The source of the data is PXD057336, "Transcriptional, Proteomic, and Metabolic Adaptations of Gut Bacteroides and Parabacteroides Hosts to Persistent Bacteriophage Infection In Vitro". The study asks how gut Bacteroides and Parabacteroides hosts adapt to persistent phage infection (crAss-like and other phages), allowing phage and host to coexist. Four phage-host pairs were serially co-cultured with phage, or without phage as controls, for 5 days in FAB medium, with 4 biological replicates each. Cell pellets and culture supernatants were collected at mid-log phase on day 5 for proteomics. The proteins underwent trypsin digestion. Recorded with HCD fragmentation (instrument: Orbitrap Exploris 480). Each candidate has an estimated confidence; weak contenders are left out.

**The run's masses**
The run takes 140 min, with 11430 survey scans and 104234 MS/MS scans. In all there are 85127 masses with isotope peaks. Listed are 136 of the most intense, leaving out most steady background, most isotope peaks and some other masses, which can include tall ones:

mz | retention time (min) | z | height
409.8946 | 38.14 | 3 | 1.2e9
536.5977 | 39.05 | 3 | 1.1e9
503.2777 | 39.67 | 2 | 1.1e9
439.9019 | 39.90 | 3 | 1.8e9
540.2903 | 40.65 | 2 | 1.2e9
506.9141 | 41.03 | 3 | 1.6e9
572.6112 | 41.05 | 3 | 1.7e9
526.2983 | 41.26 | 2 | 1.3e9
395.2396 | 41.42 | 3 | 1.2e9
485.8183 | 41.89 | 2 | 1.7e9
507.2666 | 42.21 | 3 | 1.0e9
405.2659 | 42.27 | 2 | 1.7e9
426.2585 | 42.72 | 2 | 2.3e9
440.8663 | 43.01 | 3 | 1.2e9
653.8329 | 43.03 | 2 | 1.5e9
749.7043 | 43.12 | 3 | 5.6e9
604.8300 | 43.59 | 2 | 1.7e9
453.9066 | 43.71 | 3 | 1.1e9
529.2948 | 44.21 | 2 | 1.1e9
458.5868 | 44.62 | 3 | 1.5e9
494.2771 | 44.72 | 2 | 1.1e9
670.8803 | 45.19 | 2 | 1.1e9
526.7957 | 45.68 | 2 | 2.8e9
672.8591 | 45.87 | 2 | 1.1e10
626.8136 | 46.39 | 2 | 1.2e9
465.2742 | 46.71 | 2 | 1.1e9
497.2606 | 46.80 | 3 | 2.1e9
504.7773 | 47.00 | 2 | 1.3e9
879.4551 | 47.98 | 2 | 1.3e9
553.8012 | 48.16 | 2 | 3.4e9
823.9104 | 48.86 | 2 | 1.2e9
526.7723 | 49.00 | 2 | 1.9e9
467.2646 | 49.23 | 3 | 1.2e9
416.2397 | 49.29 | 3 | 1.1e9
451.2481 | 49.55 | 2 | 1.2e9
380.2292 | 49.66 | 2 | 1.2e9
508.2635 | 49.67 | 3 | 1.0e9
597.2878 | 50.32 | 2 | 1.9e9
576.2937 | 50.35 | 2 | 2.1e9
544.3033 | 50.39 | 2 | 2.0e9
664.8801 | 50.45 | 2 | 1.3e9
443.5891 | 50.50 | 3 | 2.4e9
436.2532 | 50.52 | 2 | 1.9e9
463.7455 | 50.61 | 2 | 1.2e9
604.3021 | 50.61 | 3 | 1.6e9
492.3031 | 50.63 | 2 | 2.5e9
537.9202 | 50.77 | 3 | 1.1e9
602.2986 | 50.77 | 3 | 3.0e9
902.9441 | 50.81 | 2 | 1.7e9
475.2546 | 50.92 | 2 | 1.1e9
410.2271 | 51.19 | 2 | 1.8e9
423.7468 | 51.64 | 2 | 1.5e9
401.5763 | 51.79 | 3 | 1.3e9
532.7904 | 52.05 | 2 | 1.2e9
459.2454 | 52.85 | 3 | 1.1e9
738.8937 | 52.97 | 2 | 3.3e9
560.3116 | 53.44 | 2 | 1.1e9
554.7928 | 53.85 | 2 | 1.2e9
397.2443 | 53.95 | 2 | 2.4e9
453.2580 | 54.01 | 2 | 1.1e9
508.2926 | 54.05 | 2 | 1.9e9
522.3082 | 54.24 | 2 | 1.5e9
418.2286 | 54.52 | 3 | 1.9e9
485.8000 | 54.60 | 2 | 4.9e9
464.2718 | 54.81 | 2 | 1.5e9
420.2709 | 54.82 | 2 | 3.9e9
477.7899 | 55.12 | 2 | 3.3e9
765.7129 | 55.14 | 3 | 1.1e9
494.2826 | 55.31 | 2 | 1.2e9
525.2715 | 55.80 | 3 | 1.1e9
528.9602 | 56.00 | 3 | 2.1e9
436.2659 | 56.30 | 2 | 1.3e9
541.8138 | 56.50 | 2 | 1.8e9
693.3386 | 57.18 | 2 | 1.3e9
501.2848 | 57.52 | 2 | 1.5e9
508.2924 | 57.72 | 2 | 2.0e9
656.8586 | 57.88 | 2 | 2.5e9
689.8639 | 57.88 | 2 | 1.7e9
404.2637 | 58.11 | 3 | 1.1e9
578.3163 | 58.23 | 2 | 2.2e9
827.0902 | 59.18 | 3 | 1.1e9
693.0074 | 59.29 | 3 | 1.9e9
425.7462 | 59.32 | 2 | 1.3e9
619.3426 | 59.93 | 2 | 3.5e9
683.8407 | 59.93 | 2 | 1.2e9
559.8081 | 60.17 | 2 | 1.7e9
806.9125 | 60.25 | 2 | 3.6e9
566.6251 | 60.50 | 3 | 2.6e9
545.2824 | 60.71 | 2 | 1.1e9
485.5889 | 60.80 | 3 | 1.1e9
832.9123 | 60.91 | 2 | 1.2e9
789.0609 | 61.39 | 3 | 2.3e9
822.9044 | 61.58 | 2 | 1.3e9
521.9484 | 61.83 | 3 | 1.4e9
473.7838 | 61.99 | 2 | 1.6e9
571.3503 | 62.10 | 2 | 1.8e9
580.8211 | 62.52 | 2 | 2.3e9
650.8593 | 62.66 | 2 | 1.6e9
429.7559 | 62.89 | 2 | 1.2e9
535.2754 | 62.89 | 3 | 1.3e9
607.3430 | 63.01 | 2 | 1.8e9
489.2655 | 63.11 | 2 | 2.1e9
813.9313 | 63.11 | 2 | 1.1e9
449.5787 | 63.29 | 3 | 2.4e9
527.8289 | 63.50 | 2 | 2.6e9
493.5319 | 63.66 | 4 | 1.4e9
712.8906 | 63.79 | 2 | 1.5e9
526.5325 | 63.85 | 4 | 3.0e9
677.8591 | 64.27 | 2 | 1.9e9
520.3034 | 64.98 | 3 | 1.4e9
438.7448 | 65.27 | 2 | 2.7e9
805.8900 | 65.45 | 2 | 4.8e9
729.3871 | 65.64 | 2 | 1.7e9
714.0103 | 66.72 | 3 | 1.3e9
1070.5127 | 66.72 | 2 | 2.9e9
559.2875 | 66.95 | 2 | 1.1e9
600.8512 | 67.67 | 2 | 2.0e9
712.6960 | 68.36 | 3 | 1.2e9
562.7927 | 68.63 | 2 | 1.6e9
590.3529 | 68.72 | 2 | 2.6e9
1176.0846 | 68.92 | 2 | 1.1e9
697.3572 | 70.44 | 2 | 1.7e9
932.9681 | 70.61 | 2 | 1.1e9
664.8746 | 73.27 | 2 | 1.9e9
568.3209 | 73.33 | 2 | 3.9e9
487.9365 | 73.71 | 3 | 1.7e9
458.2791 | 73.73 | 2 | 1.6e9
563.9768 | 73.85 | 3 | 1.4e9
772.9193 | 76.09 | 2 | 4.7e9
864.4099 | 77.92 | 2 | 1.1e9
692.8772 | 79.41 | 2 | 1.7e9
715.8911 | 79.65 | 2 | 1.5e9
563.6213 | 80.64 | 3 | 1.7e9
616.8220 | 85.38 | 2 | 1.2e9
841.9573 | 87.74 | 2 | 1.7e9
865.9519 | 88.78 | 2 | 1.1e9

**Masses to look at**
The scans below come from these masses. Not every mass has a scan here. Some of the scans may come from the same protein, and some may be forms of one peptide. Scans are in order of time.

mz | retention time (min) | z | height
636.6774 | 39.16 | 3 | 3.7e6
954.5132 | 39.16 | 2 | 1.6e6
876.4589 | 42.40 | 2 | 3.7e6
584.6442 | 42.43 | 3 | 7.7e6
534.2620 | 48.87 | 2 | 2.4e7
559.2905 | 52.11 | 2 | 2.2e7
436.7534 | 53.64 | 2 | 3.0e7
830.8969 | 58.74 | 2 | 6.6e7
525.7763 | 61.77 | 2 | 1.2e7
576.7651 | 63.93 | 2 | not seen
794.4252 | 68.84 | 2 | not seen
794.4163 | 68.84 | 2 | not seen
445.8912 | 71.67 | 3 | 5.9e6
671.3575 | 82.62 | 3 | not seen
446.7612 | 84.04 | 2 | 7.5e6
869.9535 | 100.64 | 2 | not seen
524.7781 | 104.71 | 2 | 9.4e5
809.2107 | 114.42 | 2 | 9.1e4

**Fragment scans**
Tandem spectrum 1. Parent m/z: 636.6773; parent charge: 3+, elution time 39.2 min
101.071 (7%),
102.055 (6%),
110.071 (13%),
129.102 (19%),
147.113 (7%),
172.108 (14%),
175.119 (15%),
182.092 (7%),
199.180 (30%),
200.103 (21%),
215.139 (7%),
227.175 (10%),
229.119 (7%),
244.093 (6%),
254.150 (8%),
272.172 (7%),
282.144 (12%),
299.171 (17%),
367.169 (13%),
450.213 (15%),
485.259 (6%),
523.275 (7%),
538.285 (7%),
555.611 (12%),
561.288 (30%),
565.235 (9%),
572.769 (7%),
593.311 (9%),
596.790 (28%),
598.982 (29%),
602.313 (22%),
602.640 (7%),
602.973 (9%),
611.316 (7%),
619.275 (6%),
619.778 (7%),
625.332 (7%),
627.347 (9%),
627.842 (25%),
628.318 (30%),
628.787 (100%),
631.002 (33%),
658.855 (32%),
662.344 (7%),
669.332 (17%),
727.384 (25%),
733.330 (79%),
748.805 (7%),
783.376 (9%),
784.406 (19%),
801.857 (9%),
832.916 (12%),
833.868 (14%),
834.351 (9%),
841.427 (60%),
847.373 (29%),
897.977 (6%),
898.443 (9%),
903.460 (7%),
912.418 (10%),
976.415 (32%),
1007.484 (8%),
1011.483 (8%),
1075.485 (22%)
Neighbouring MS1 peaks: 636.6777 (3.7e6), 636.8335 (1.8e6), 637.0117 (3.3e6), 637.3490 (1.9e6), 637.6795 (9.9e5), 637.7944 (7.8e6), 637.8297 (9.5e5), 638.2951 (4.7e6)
Candidate peptides:
1. LLNNHLQTTSVNQNRR - 0.99
Fragment assignments: 101.071 is imm(Q) | 110.071 is imm(H) | 175.119 is y1 | 199.180 is a2 | 227.175 is b2 | 523.275 is y13^3 | 538.285 is y9^2 | 561.288 is y14^3 | 593.311 is y10-18^2 | 598.982 is y15^3 | 602.313 is y10^2 | 631.002 is parent-17^3 | 658.855 is y11^2 | 727.384 is y12^2 | 784.406 is y13^2 | 832.916 is y14-17^2 | 841.427 is y14^2 | 897.977 is y15^2

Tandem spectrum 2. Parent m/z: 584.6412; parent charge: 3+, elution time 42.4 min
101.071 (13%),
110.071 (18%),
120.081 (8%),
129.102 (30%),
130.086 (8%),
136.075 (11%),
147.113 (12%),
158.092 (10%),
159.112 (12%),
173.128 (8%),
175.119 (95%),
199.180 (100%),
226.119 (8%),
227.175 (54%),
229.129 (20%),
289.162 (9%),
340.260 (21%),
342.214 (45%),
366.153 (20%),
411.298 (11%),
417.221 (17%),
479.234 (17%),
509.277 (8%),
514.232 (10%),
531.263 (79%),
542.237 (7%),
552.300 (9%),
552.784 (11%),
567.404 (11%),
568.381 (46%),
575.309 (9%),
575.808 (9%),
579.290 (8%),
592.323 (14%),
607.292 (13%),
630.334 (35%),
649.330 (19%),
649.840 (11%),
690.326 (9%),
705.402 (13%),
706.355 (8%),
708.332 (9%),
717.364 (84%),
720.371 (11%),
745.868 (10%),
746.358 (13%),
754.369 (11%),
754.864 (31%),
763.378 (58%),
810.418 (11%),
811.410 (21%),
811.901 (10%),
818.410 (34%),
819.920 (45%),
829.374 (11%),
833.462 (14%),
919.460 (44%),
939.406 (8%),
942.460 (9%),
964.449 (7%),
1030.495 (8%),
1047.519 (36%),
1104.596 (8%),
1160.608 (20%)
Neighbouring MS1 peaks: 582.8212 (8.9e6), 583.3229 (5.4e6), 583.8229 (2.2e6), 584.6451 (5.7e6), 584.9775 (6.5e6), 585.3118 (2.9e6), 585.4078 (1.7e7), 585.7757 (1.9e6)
Against scan 1, the neutral mass is about 156.11 Da lighter. Recurring here: that scan's b2 and y1. Shifted by that mass, divided by the ion's charge: that scan's y12^2 to 649.330 (y11^2 here), y13^2 to 706.355 (y12^2 here), y14^2 to 763.378 (y13^2 here), y15^2 to 819.920 (y14^2 here).
Candidate peptides:
1. LLNNHLQTTSVNQNR - 0.99
Fragment assignments: 101.071 is imm(Q) | 110.071 is imm(H) | 158.092 is y1-17 | 175.119 is y1 | 199.180 is a2 | 227.175 is b2 | 289.162 is y2 | 366.153 is internal NNH | 417.221 is y3 | 479.234 is internal LNNH | 509.277 is b9-18^2 | 514.232 is y4-17 | 531.263 is y4 | 592.323 is b5 | 630.334 is y5 | 649.330 is y11^2 | 705.402 is b6 | 706.355 is y12^2 | 717.364 is y6 | 754.369 is y13-18^2 | 754.864 is y13-17^2 | 763.378 is y13^2 | 811.410 is y14-17^2 | 818.410 is y7 | 819.920 is y14^2 | 833.462 is b7 | 919.460 is y8 | 1030.495 is y9-17 | 1047.519 is y9 | 1160.608 is y10

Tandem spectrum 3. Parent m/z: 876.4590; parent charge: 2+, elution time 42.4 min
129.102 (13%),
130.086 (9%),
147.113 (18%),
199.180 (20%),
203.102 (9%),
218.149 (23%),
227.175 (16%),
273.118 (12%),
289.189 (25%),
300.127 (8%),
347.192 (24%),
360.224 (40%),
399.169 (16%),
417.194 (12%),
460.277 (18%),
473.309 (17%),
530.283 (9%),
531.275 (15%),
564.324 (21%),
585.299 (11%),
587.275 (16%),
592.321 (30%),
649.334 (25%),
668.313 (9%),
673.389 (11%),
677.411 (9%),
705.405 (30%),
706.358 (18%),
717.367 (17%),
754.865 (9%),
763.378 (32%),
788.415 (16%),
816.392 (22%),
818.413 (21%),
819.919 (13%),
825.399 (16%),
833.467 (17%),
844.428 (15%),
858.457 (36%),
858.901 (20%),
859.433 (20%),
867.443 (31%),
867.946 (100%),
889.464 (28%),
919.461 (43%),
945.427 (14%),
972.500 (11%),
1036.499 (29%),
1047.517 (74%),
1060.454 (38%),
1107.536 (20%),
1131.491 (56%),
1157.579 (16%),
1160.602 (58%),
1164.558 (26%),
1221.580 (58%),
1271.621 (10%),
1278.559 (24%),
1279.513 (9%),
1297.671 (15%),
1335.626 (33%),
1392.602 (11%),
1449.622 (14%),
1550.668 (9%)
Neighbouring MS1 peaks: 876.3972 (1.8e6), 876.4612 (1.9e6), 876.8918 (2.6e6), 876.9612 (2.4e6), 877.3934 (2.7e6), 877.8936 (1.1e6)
Same neutral mass as scan 2, at another charge and at about the same time. Shared peaks include that scan's y7, y8, y9, y10, y11^2, y12^2, y13^2 and y14^2.
Candidate peptides:
1. LLNNHLQTTSVNQNR - 0.99
Fragment assignments: 199.180 is a2 | 227.175 is b2 | 564.324 is a5 | 592.321 is b5 | 649.334 is y11^2 | 677.411 is a6 | 705.405 is b6 | 706.358 is y12^2 | 717.367 is y6 | 754.865 is y13-17^2 | 763.378 is y13^2 | 818.413 is y7 | 819.919 is y14^2 | 833.467 is b7 | 867.946 is parent-17^2 | 919.461 is y8 | 1047.517 is y9 | 1160.602 is y10 | 1297.671 is y11
Apparently also in the isolation window: GSSGGANGGAM[+15.9949]TDAEIAAAK, 2+, precursor 876.39. Ions: 147.113 is y1 | 218.149 is y2 | 289.189 is y3 | 360.224 is y4 | 473.309 is y5 | 673.389 is y7 | 788.415 is y8 | 889.464 is y9 | 1036.499 is y10 | 1107.536 is y11 | 1164.558 is y12 | 1221.580 is y13 | 1335.626 is y14

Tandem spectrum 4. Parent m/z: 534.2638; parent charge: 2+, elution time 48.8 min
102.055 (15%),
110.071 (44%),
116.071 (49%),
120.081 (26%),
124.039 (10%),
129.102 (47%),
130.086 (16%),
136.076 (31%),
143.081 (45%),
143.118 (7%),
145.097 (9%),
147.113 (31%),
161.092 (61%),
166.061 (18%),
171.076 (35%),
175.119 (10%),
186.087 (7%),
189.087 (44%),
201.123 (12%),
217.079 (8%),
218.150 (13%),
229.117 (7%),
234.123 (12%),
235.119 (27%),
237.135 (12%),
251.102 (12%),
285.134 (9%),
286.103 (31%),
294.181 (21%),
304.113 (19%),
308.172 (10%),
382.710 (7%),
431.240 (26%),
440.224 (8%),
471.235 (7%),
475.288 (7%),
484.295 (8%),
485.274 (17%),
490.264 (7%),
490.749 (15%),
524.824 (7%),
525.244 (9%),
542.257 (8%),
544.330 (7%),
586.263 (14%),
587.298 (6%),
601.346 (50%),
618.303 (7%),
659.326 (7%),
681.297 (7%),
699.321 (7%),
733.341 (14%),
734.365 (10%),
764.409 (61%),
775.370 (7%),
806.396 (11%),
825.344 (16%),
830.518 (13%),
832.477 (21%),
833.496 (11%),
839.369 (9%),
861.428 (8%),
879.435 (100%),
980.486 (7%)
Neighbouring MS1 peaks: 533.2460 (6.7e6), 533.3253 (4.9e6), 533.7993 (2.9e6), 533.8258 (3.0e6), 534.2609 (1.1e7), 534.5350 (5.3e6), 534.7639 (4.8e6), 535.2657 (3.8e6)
Candidate peptides:
1. STDYGLHFK - 0.99
Fragment assignments: 110.071 is imm(H) | 120.081 is imm(F) | 129.102 is y1-18 | 130.086 is y1-17 | 136.076 is imm(Y) | 147.113 is y1 | 161.092 is a2 | 171.076 is b2-18 | 189.087 is b2 | 285.134 is internal HF | 286.103 is b3-18 | 294.181 is y2 | 304.113 is b3 | 308.172 is internal GLH | 382.710 is y6^2 | 431.240 is y3 | 440.224 is y7^2 | 471.235 is internal YGLH | 490.749 is y8^2 | 544.330 is y4 | 601.346 is y5 | 764.409 is y6 | 861.428 is y7-18 | 879.435 is y7 | 980.486 is y8

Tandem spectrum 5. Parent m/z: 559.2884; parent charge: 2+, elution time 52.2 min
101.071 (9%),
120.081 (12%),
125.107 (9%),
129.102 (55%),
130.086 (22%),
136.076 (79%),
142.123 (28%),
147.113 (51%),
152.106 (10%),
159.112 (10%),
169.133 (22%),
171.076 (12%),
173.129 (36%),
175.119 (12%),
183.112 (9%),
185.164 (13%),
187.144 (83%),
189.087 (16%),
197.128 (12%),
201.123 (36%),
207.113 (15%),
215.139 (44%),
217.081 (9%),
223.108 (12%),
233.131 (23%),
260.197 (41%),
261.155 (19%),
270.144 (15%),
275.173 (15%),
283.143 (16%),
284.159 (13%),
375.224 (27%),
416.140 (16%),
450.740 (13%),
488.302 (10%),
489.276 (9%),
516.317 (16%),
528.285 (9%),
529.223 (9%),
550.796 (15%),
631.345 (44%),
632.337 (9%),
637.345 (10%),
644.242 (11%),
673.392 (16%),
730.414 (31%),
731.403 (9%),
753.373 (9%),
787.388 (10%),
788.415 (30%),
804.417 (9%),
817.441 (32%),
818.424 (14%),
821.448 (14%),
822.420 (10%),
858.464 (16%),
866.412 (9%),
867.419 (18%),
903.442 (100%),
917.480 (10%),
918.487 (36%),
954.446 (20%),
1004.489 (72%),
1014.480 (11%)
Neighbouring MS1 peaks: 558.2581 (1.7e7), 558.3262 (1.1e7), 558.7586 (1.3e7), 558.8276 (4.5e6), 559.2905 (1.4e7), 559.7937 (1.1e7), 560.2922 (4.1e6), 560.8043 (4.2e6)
Candidate peptides:
1. LTDDNAIDIK - 0.99
Fragment assignments: 129.102 is y1-18 | 130.086 is y1-17 | 147.113 is y1 | 187.144 is a2 | 197.128 is b2-18 | 215.139 is b2 | 260.197 is y2 | 375.224 is y3 | 416.140 is internal DDNA | 673.392 is y6 | 788.415 is y7 | 903.442 is y8 | 954.446 is b9-17 | 1004.489 is y9
Apparently also in the isolation window: LSTSVDGALGAK, 2+, precursor 559.81. Ions: 201.123 is b2 | 275.173 is y3 | 516.317 is y6 | 631.345 is y7 | 730.414 is y8 | 817.441 is y9 | 918.487 is y10

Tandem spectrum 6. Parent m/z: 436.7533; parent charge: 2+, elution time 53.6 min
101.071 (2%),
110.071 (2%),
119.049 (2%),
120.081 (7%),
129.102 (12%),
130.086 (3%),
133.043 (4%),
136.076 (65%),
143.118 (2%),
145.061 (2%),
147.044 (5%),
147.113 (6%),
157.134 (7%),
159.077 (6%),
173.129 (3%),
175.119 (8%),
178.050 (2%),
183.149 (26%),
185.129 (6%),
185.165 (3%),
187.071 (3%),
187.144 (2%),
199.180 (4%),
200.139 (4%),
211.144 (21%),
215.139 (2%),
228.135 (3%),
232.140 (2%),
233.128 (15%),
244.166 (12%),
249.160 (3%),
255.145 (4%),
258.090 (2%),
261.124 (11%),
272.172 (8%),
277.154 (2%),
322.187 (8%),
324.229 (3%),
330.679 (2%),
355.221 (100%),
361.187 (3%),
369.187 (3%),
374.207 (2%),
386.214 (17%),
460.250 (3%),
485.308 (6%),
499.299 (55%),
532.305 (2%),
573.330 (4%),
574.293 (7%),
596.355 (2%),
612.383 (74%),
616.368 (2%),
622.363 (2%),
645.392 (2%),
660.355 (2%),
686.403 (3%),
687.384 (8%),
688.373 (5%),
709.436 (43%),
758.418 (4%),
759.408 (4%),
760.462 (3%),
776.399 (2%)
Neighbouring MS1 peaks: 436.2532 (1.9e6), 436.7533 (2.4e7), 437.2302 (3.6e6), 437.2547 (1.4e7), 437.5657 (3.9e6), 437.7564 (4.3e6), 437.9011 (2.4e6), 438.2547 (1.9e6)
Candidate peptides:
1. YPLINPR - 0.95
Fragment assignments: 136.076 is imm(Y) | 175.119 is y1 | 183.149 is internal PL-28 | 200.139 is internal IN-28 | 211.144 is internal PL | 228.135 is internal IN | 233.128 is a2 | 255.145 is y2-17 | 261.124 is b2 | 272.172 is y2 | 324.229 is internal PLI | 355.221 is y6^2 | 369.187 is y3-17 | 374.207 is b3 | 386.214 is y3 | 499.299 is y4 | 612.383 is y5 | 709.436 is y6

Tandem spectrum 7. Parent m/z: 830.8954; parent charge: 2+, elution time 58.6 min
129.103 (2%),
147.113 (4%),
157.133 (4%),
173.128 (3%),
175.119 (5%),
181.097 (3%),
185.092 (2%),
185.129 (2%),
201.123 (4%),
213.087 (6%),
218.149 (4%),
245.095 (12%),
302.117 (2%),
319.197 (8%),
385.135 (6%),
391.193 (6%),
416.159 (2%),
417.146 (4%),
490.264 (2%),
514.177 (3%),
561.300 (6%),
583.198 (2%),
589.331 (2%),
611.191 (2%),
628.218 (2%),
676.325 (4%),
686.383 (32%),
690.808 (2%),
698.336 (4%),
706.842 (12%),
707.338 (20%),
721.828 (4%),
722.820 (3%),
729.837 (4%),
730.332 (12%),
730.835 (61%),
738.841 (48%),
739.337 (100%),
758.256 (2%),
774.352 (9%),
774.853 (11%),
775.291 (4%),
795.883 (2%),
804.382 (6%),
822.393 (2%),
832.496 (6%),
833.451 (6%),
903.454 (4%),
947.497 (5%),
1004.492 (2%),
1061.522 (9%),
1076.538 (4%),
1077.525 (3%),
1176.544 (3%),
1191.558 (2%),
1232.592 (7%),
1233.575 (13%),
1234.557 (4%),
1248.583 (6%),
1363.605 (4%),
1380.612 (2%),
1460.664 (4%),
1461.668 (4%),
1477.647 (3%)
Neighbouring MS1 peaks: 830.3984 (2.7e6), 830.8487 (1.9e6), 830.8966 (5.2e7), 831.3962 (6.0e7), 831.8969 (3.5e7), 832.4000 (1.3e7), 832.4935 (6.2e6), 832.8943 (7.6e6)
Candidate peptides:
1. ISPDGDENFPGNVTAK - 0.99
Fragment assignments: 129.103 is y1-18 | 147.113 is y1 | 173.128 is a2 | 201.123 is b2 | 218.149 is y2 | 319.197 is y3 | 385.135 is internal PDGD | 514.177 is internal PDGDE | 589.331 is y6 | 628.218 is internal PDGDEN | 686.383 is y7 | 721.828 is y14-18^2 | 730.835 is y14^2 | 774.352 is y15^2 | 774.853 is y15^2 isotope | 833.451 is y8 | 947.497 is y9 | 1076.538 is y10 | 1191.558 is y11 | 1248.583 is y12 | 1363.605 is y13 | 1460.664 is y14 | 1461.668 is y14 isotope
Apparently also in the isolation window: ALPM[+15.9949]GNGTVQDAVTDR, 2+, precursor 830.90. Ions: 175.119 is y1 | 185.129 is b2 | 391.193 is y3 | 490.264 is y4 | 561.300 is y5 | 676.325 is y6 | 804.382 is y7 | 903.454 is y8 | 1061.522 is y10 | 1232.592 is y12

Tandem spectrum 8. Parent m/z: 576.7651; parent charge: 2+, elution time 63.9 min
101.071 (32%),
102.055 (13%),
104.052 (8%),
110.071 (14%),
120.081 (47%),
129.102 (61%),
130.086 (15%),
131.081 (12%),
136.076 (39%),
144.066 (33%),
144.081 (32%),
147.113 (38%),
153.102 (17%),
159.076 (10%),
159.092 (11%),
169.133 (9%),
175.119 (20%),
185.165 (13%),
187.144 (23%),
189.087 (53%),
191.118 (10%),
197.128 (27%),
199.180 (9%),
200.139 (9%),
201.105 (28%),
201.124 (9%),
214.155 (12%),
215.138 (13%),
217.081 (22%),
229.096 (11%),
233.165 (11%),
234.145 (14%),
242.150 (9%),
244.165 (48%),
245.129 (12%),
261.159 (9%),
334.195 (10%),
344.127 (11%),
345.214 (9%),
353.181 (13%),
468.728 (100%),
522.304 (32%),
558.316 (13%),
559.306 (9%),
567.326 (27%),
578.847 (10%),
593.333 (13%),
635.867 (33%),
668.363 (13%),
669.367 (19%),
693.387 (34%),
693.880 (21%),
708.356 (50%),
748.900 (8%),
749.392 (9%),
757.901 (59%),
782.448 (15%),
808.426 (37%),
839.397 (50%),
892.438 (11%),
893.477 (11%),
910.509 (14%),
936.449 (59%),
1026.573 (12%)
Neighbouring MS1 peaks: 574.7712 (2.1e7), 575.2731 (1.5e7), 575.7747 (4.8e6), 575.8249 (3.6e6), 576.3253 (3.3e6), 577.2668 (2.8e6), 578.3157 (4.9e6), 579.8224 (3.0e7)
Candidate peptides:
1. DTPMDFTTPK - 0.99
Fragment assignments: 104.052 is imm(M) | 120.081 is imm(F) | 129.102 is y1-18 | 130.086 is y1-17 | 147.113 is y1 | 189.087 is a2 | 217.081 is b2 | 244.165 is y2 | 344.127 is internal PMD | 345.214 is y3 | 468.728 is y8^2 | 593.333 is y5 | 708.356 is y6 | 839.397 is y7 | 936.449 is y8

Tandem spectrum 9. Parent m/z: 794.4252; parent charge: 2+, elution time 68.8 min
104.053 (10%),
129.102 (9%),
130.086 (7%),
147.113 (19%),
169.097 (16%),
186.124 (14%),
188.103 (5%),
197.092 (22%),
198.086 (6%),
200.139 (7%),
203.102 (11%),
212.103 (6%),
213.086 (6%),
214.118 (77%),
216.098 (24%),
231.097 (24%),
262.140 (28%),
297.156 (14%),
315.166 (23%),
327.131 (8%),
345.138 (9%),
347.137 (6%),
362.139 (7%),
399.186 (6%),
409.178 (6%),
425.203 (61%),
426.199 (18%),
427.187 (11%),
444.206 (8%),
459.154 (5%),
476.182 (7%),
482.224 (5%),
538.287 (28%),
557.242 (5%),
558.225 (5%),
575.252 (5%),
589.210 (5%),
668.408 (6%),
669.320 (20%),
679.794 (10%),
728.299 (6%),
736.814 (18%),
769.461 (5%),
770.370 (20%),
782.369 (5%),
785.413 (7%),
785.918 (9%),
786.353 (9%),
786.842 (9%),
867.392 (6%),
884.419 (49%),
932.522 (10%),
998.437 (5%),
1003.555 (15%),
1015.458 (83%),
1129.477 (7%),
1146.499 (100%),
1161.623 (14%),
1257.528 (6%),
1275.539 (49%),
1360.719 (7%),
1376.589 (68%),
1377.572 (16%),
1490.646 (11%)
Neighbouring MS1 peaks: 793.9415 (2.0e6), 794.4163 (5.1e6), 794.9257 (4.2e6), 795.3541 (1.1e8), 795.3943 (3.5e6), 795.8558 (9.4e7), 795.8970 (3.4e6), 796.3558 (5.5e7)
Candidate peptides:
1. QVEEVAYTPVISPR - 0.90
Fragment assignments: 200.139 is a2 | 668.408 is y6 | 769.461 is y7 | 785.413 is parent-18^2 | 785.918 is parent-17^2 | 932.522 is y8 | 1003.555 is y9 | 1360.719 is y12
Apparently also in the isolation window: VNTEMMNTMIYDK, 2+, precursor 795.35. Ions: 147.113 is y1 | 214.118 is b2 | 262.140 is y2 | 315.166 is b3 | 425.203 is y3 | 538.287 is y4 | 575.252 is b5 | 884.419 is y7 | 1015.458 is y8 | 1146.499 is y9 | 1275.539 is y10 | 1376.589 is y11

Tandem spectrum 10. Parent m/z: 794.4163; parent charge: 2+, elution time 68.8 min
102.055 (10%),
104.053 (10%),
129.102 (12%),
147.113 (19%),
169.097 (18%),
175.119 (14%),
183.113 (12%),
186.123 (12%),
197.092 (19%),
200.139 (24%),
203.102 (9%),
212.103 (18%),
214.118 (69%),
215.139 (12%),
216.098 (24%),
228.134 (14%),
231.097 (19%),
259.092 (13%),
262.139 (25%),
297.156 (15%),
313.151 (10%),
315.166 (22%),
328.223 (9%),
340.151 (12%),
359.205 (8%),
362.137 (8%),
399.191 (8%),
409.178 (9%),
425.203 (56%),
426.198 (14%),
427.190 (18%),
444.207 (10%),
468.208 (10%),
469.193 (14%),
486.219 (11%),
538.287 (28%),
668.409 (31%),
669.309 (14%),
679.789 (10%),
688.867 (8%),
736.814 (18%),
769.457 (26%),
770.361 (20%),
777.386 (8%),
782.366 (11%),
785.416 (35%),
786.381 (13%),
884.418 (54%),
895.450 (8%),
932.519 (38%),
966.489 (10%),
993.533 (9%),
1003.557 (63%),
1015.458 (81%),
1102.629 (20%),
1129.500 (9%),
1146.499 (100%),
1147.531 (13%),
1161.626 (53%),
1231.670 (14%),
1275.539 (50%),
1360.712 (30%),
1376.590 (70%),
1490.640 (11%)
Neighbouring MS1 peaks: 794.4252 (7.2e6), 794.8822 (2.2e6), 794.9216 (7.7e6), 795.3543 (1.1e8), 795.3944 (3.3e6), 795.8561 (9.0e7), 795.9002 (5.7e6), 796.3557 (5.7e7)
Same precursor as scan 9 and at about the same time. Recurring here: scan 9's y6, y7, y8, y9 and y12.
Candidate peptides:
1. QVEEVAYTPVISPR - 0.90
Fragment assignments: 102.055 is imm(E) | 175.119 is y1 | 200.139 is a2 | 228.134 is b2 | 340.151 is b3-17 | 359.205 is y3 | 468.208 is b4-18 | 469.193 is b4-17 | 486.219 is b4 | 668.409 is y6 | 769.457 is y7 | 785.416 is parent-18^2 | 932.519 is y8 | 1003.557 is y9 | 1102.629 is y10 | 1231.670 is y11 | 1360.712 is y12
Apparently also in the isolation window: VNTEMMNTMIYDK, 2+, precursor 795.35. Ions: 147.113 is y1 | 214.118 is b2 | 262.139 is y2 | 315.166 is b3 | 425.203 is y3 | 444.207 is b4 | 538.287 is y4 | 884.418 is y7 | 1015.458 is y8 | 1146.499 is y9 | 1275.539 is y10 | 1376.590 is y11 | 1490.640 is y12

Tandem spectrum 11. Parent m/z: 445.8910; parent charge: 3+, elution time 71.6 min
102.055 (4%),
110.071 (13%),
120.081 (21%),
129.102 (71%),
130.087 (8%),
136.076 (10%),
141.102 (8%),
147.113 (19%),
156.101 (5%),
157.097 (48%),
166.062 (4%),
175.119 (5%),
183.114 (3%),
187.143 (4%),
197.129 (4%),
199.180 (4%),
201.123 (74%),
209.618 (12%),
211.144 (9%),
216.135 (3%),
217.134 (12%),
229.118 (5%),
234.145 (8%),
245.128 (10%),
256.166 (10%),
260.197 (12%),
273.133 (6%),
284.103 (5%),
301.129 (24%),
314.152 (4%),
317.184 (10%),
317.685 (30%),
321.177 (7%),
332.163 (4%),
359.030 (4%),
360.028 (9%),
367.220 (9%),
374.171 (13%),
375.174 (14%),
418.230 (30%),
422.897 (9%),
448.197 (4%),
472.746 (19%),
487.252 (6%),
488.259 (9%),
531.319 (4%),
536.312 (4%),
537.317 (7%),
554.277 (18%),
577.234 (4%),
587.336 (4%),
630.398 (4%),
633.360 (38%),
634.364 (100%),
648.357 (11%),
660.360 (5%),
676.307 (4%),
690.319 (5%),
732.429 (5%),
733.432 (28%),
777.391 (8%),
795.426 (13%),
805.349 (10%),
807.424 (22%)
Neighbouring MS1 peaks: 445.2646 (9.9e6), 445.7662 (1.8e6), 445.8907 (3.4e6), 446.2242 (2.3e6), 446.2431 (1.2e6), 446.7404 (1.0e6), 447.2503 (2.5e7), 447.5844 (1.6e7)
Candidate peptides:
1. DIYHFELPSSK - 0.99
Fragment assignments: 102.055 is imm(E) | 110.071 is imm(H) | 120.081 is imm(F) | 129.102 is y1-18 | 130.087 is y1-17 | 136.076 is imm(Y) | 147.113 is y1 | 201.123 is a2 | 209.618 is y4^2 | 216.135 is y2-18 | 229.118 is b2 | 234.145 is y2 | 321.177 is y3 | 374.171 is b3-18 | 418.230 is y4 | 448.197 is internal YHF | 472.746 is y8^2 | 487.252 is internal FELP | 554.277 is y9^2 | 660.360 is y6 | 676.307 is b5 | 805.349 is b6 | 807.424 is y7

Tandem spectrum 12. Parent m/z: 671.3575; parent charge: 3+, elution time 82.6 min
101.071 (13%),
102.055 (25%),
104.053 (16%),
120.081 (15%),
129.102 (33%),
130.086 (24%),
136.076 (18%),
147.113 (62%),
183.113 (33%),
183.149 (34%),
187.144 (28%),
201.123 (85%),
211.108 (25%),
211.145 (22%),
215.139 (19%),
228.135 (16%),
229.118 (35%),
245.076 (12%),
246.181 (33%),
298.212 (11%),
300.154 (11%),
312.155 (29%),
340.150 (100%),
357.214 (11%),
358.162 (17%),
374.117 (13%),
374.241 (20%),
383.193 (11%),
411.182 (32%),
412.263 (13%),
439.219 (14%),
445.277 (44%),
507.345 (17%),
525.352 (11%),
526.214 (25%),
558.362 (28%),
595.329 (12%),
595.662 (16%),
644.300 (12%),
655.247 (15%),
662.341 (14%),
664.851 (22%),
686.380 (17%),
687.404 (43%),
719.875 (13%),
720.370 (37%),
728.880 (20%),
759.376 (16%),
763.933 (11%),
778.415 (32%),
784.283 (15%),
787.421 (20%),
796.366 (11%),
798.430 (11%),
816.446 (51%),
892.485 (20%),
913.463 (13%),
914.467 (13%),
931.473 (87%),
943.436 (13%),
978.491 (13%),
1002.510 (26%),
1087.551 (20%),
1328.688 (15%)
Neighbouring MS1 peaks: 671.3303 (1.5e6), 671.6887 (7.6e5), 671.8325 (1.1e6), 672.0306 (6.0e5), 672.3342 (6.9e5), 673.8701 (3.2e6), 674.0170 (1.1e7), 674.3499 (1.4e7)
Candidate peptides:
1. EVEVVQGAINTLHDNFVK - 0.90
Fragment assignments: 101.071 is imm(Q) | 102.055 is a1 | 120.081 is imm(F) | 129.102 is y1-18 | 130.086 is y1-17 | 147.113 is y1 | 187.144 is internal TL-28 | 201.123 is a2 | 211.108 is b2-18 | 215.139 is internal TL | 228.135 is internal VQ | 229.118 is b2 | 246.181 is y2 | 340.150 is b3-18 | 358.162 is b3 | 439.219 is b4-18 | 664.851 is y12^2 | 719.875 is y13-18^2 | 720.370 is y13-17^2 | 728.880 is y13^2 | 759.376 is y6 | 778.415 is y14^2 | 1087.551 is y9 | 1328.688 is y12

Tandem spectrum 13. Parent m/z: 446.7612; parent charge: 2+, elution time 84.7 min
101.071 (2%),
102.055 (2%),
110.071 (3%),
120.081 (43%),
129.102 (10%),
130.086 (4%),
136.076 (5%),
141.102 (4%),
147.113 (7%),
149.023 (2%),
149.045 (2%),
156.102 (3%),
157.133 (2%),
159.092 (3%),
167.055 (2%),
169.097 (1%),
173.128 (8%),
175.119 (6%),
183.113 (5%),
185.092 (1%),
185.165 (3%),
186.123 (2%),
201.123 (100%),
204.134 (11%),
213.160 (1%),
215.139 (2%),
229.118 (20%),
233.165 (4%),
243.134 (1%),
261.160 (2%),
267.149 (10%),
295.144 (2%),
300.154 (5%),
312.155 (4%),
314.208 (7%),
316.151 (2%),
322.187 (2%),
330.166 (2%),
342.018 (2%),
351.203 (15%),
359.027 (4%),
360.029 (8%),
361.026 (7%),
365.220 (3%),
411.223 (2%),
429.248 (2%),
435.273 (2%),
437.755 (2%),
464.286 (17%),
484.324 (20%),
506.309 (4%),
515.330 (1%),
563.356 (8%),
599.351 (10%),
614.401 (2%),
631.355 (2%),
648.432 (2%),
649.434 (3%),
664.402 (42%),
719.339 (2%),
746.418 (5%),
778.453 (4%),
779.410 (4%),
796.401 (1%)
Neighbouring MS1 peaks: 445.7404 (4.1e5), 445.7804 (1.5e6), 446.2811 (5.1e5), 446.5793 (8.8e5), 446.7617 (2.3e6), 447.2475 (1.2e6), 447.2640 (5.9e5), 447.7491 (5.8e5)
Candidate peptides:
1. DITVLFGK - 0.99
Fragment assignments: 120.081 is imm(F) | 129.102 is y1-18 | 130.086 is y1-17 | 147.113 is y1 | 185.165 is internal VL-28 | 186.123 is y2-18 | 201.123 is a2 | 204.134 is y2 | 213.160 is internal VL | 215.139 is internal IT | 229.118 is b2 | 233.165 is internal LF-28 | 261.160 is internal LF | 312.155 is b3-18 | 314.208 is internal ITV | 330.166 is b3 | 351.203 is y3 | 411.223 is b4-18 | 437.755 is parent-18^2 | 464.286 is y4 | 563.356 is y5 | 664.402 is y6

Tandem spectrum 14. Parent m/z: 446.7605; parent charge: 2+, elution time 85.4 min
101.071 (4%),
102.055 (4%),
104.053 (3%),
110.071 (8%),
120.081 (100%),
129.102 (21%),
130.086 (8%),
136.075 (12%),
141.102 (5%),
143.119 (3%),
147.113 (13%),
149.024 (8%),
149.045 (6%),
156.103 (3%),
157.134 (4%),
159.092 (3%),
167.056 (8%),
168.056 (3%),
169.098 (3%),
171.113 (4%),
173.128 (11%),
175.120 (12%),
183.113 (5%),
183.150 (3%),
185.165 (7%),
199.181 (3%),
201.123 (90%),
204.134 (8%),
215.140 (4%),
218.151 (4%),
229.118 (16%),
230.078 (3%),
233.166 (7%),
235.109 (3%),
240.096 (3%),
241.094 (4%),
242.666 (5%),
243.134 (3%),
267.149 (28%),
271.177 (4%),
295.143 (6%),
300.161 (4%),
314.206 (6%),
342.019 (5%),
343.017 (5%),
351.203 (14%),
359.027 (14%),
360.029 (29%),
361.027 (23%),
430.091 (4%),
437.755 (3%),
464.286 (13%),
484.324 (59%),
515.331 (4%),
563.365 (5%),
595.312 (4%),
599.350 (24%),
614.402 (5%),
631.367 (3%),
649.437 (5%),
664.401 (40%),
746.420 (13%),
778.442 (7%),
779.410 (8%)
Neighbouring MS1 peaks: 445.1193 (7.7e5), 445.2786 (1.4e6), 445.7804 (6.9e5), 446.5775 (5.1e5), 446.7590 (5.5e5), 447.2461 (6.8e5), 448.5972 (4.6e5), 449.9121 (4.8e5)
Same precursor as scan 13. Recurring here: that scan's b2, y1, y2, y3, y4 and y6.
Candidate peptides:
1. DITVLFGK - 0.99
Fragment assignments: 120.081 is imm(F) | 129.102 is y1-18 | 130.086 is y1-17 | 147.113 is y1 | 201.123 is a2 | 204.134 is y2 | 215.140 is internal IT | 229.118 is b2 | 314.206 is internal ITV | 351.203 is y3 | 437.755 is parent-18^2 | 464.286 is y4 | 664.401 is y6

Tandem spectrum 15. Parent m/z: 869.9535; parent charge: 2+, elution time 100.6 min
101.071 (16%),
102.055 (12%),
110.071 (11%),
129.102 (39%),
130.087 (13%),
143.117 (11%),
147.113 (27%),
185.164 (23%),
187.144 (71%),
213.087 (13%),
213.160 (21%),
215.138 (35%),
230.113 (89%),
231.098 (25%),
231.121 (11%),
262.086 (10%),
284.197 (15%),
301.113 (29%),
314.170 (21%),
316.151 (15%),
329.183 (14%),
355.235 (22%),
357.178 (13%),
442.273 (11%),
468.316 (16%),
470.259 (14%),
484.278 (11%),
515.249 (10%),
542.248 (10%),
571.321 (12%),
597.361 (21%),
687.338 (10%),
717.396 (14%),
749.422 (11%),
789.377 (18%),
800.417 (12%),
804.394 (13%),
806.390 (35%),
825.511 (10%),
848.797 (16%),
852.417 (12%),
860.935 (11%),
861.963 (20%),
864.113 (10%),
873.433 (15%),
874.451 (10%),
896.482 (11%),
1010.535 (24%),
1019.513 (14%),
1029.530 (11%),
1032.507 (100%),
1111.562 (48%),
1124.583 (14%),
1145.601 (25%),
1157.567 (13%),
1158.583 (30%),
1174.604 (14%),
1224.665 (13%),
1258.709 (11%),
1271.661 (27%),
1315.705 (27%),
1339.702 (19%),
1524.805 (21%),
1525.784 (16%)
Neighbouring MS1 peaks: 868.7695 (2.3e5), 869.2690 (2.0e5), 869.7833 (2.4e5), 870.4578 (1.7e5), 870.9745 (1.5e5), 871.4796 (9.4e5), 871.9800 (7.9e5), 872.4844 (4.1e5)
Candidate peptides:
1. TIGQDITNFDFVQLK - 0.99
Fragment assignments: 101.071 is imm(Q) | 129.102 is y1-18 | 130.087 is y1-17 | 147.113 is y1 | 187.144 is a2 | 215.138 is b2 | 301.113 is internal GQD | 329.183 is internal ITN | 357.178 is internal QDI | 515.249 is b5 | 749.422 is y6 | 860.935 is parent-18^2 | 896.482 is y7 | 1010.535 is y8 | 1111.562 is y9 | 1224.665 is y10 | 1339.702 is y11

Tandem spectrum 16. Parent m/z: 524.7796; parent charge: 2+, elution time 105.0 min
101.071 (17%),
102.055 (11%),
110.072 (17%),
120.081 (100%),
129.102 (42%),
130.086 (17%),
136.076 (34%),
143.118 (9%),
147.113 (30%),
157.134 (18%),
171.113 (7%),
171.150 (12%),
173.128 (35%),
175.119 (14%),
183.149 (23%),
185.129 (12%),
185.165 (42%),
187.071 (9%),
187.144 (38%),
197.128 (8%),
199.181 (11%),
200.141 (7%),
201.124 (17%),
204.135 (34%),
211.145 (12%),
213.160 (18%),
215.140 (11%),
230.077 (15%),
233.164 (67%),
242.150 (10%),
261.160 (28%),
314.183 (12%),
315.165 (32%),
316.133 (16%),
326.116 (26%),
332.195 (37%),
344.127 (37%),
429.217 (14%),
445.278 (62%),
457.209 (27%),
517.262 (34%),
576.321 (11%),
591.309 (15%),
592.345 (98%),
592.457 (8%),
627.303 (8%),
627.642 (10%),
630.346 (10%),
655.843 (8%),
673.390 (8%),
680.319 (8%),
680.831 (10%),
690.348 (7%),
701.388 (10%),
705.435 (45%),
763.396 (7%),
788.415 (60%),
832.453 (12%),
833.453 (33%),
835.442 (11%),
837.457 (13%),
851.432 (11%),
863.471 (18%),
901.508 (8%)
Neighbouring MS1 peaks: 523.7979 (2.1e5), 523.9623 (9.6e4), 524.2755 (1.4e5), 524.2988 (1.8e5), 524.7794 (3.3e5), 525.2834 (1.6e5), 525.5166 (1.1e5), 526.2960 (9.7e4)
Candidate peptides:
1. C[+39.9949]SILFIQGK - 0.70
2. something unlisted - 0.30
Fragment assignments: 101.071 is imm(Q) | 120.081 is imm(F) | 129.102 is y1-18 | 130.086 is y1-17 | 147.113 is y1 | 204.135 is y2 | 314.183 is y3-18 | 315.165 is y3-17 | 316.133 is a3 | 326.116 is b3-18 | 332.195 is y3 | 344.127 is b3 | 429.217 is a4 | 445.278 is y4 | 457.209 is b4 | 592.345 is y5 | 705.435 is y6

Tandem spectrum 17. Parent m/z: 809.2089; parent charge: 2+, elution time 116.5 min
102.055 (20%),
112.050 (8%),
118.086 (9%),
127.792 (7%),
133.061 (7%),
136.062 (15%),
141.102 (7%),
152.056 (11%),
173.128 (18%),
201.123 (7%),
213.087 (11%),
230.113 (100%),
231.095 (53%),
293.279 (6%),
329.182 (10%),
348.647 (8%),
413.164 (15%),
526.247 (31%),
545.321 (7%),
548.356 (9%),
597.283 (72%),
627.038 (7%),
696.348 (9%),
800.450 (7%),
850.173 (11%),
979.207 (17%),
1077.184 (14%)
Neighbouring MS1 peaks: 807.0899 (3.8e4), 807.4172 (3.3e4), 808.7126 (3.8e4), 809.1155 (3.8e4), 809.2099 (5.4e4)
Candidate peptides: no confident match

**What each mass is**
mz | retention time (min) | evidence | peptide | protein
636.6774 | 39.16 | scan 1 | LLNNHLQTTSVNQNRR | Endonuclease/Exonuclease/phosphatase family protein (A0A6N2SPG9)
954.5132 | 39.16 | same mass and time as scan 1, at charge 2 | LLNNHLQTTSVNQNRR | Endonuclease/Exonuclease/phosphatase family protein (A0A6N2SPG9)
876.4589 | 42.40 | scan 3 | LLNNHLQTTSVNQNR | Endonuclease/Exonuclease/phosphatase family protein (A0A6N2SPG9)
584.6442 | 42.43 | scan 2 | LLNNHLQTTSVNQNR | Endonuclease/Exonuclease/phosphatase family protein (A0A6N2SPG9)
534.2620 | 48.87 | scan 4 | STDYGLHFK | Kelch repeat protein (A0A412P959)
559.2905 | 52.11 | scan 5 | LTDDNAIDIK | Aldose 1-epimerase (A0A6N2SMT5)
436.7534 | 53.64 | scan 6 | YPLINPR | Endonuclease/Exonuclease/phosphatase family protein (A0A6N2SPG9)
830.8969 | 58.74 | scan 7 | ISPDGDENFPGNVTAK | Aldose 1-epimerase (A0A6N2SMT5)
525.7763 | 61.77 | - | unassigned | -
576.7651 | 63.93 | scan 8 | DTPMDFTTPK | Aldose 1-epimerase (A0A6N2SMT5)
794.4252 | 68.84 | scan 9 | QVEEVAYTPVISPR | Kelch repeat protein (A0A412P959)
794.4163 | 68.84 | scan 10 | QVEEVAYTPVISPR | Kelch repeat protein (A0A412P959)
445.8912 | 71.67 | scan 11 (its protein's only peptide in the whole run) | DIYHFELPSSK | hisB (rests on one peptide)
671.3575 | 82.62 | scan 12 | EVEVVQGAINTLHDNFVK | Endonuclease/Exonuclease/phosphatase family protein (A0A6N2SPG9)
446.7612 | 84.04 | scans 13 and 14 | DITVLFGK | Kelch repeat protein (A0A412P959)
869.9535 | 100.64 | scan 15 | TIGQDITNFDFVQLK | Aldose 1-epimerase (A0A6N2SMT5)
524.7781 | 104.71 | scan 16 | C[+39.9949]SILFIQGK (uncertain) | Kelch repeat protein (A0A412P959), if the peptide is right
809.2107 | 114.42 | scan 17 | unassigned | -

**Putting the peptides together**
- Scans 1, 2, 3, 6 and 12: 4 peptides of Endonuclease/Exonuclease/phosphatase family protein (BILFYP9_01169, A0A6N2SPG9, Bacteroides intestinalis). These scans cover residues 191-197, 222-237 and 252-269 of its 370 residues.
- Scans 4, 9, 10, 13 and 14: 3 peptides of Kelch repeat protein (DWX27_11130, A0A412P959, Bacteroides intestinalis). These scans cover residues 23-31, 153-160 and 360-373 of its 839 residues. Scan 16 may belong here too.
- Scans 5, 7, 8 and 15: 4 peptides of Aldose 1-epimerase (mro_2, A0A6N2SMT5, Bacteroides intestinalis). These scans cover residues 160-175, 180-189 and 248-272 of its 379 residues.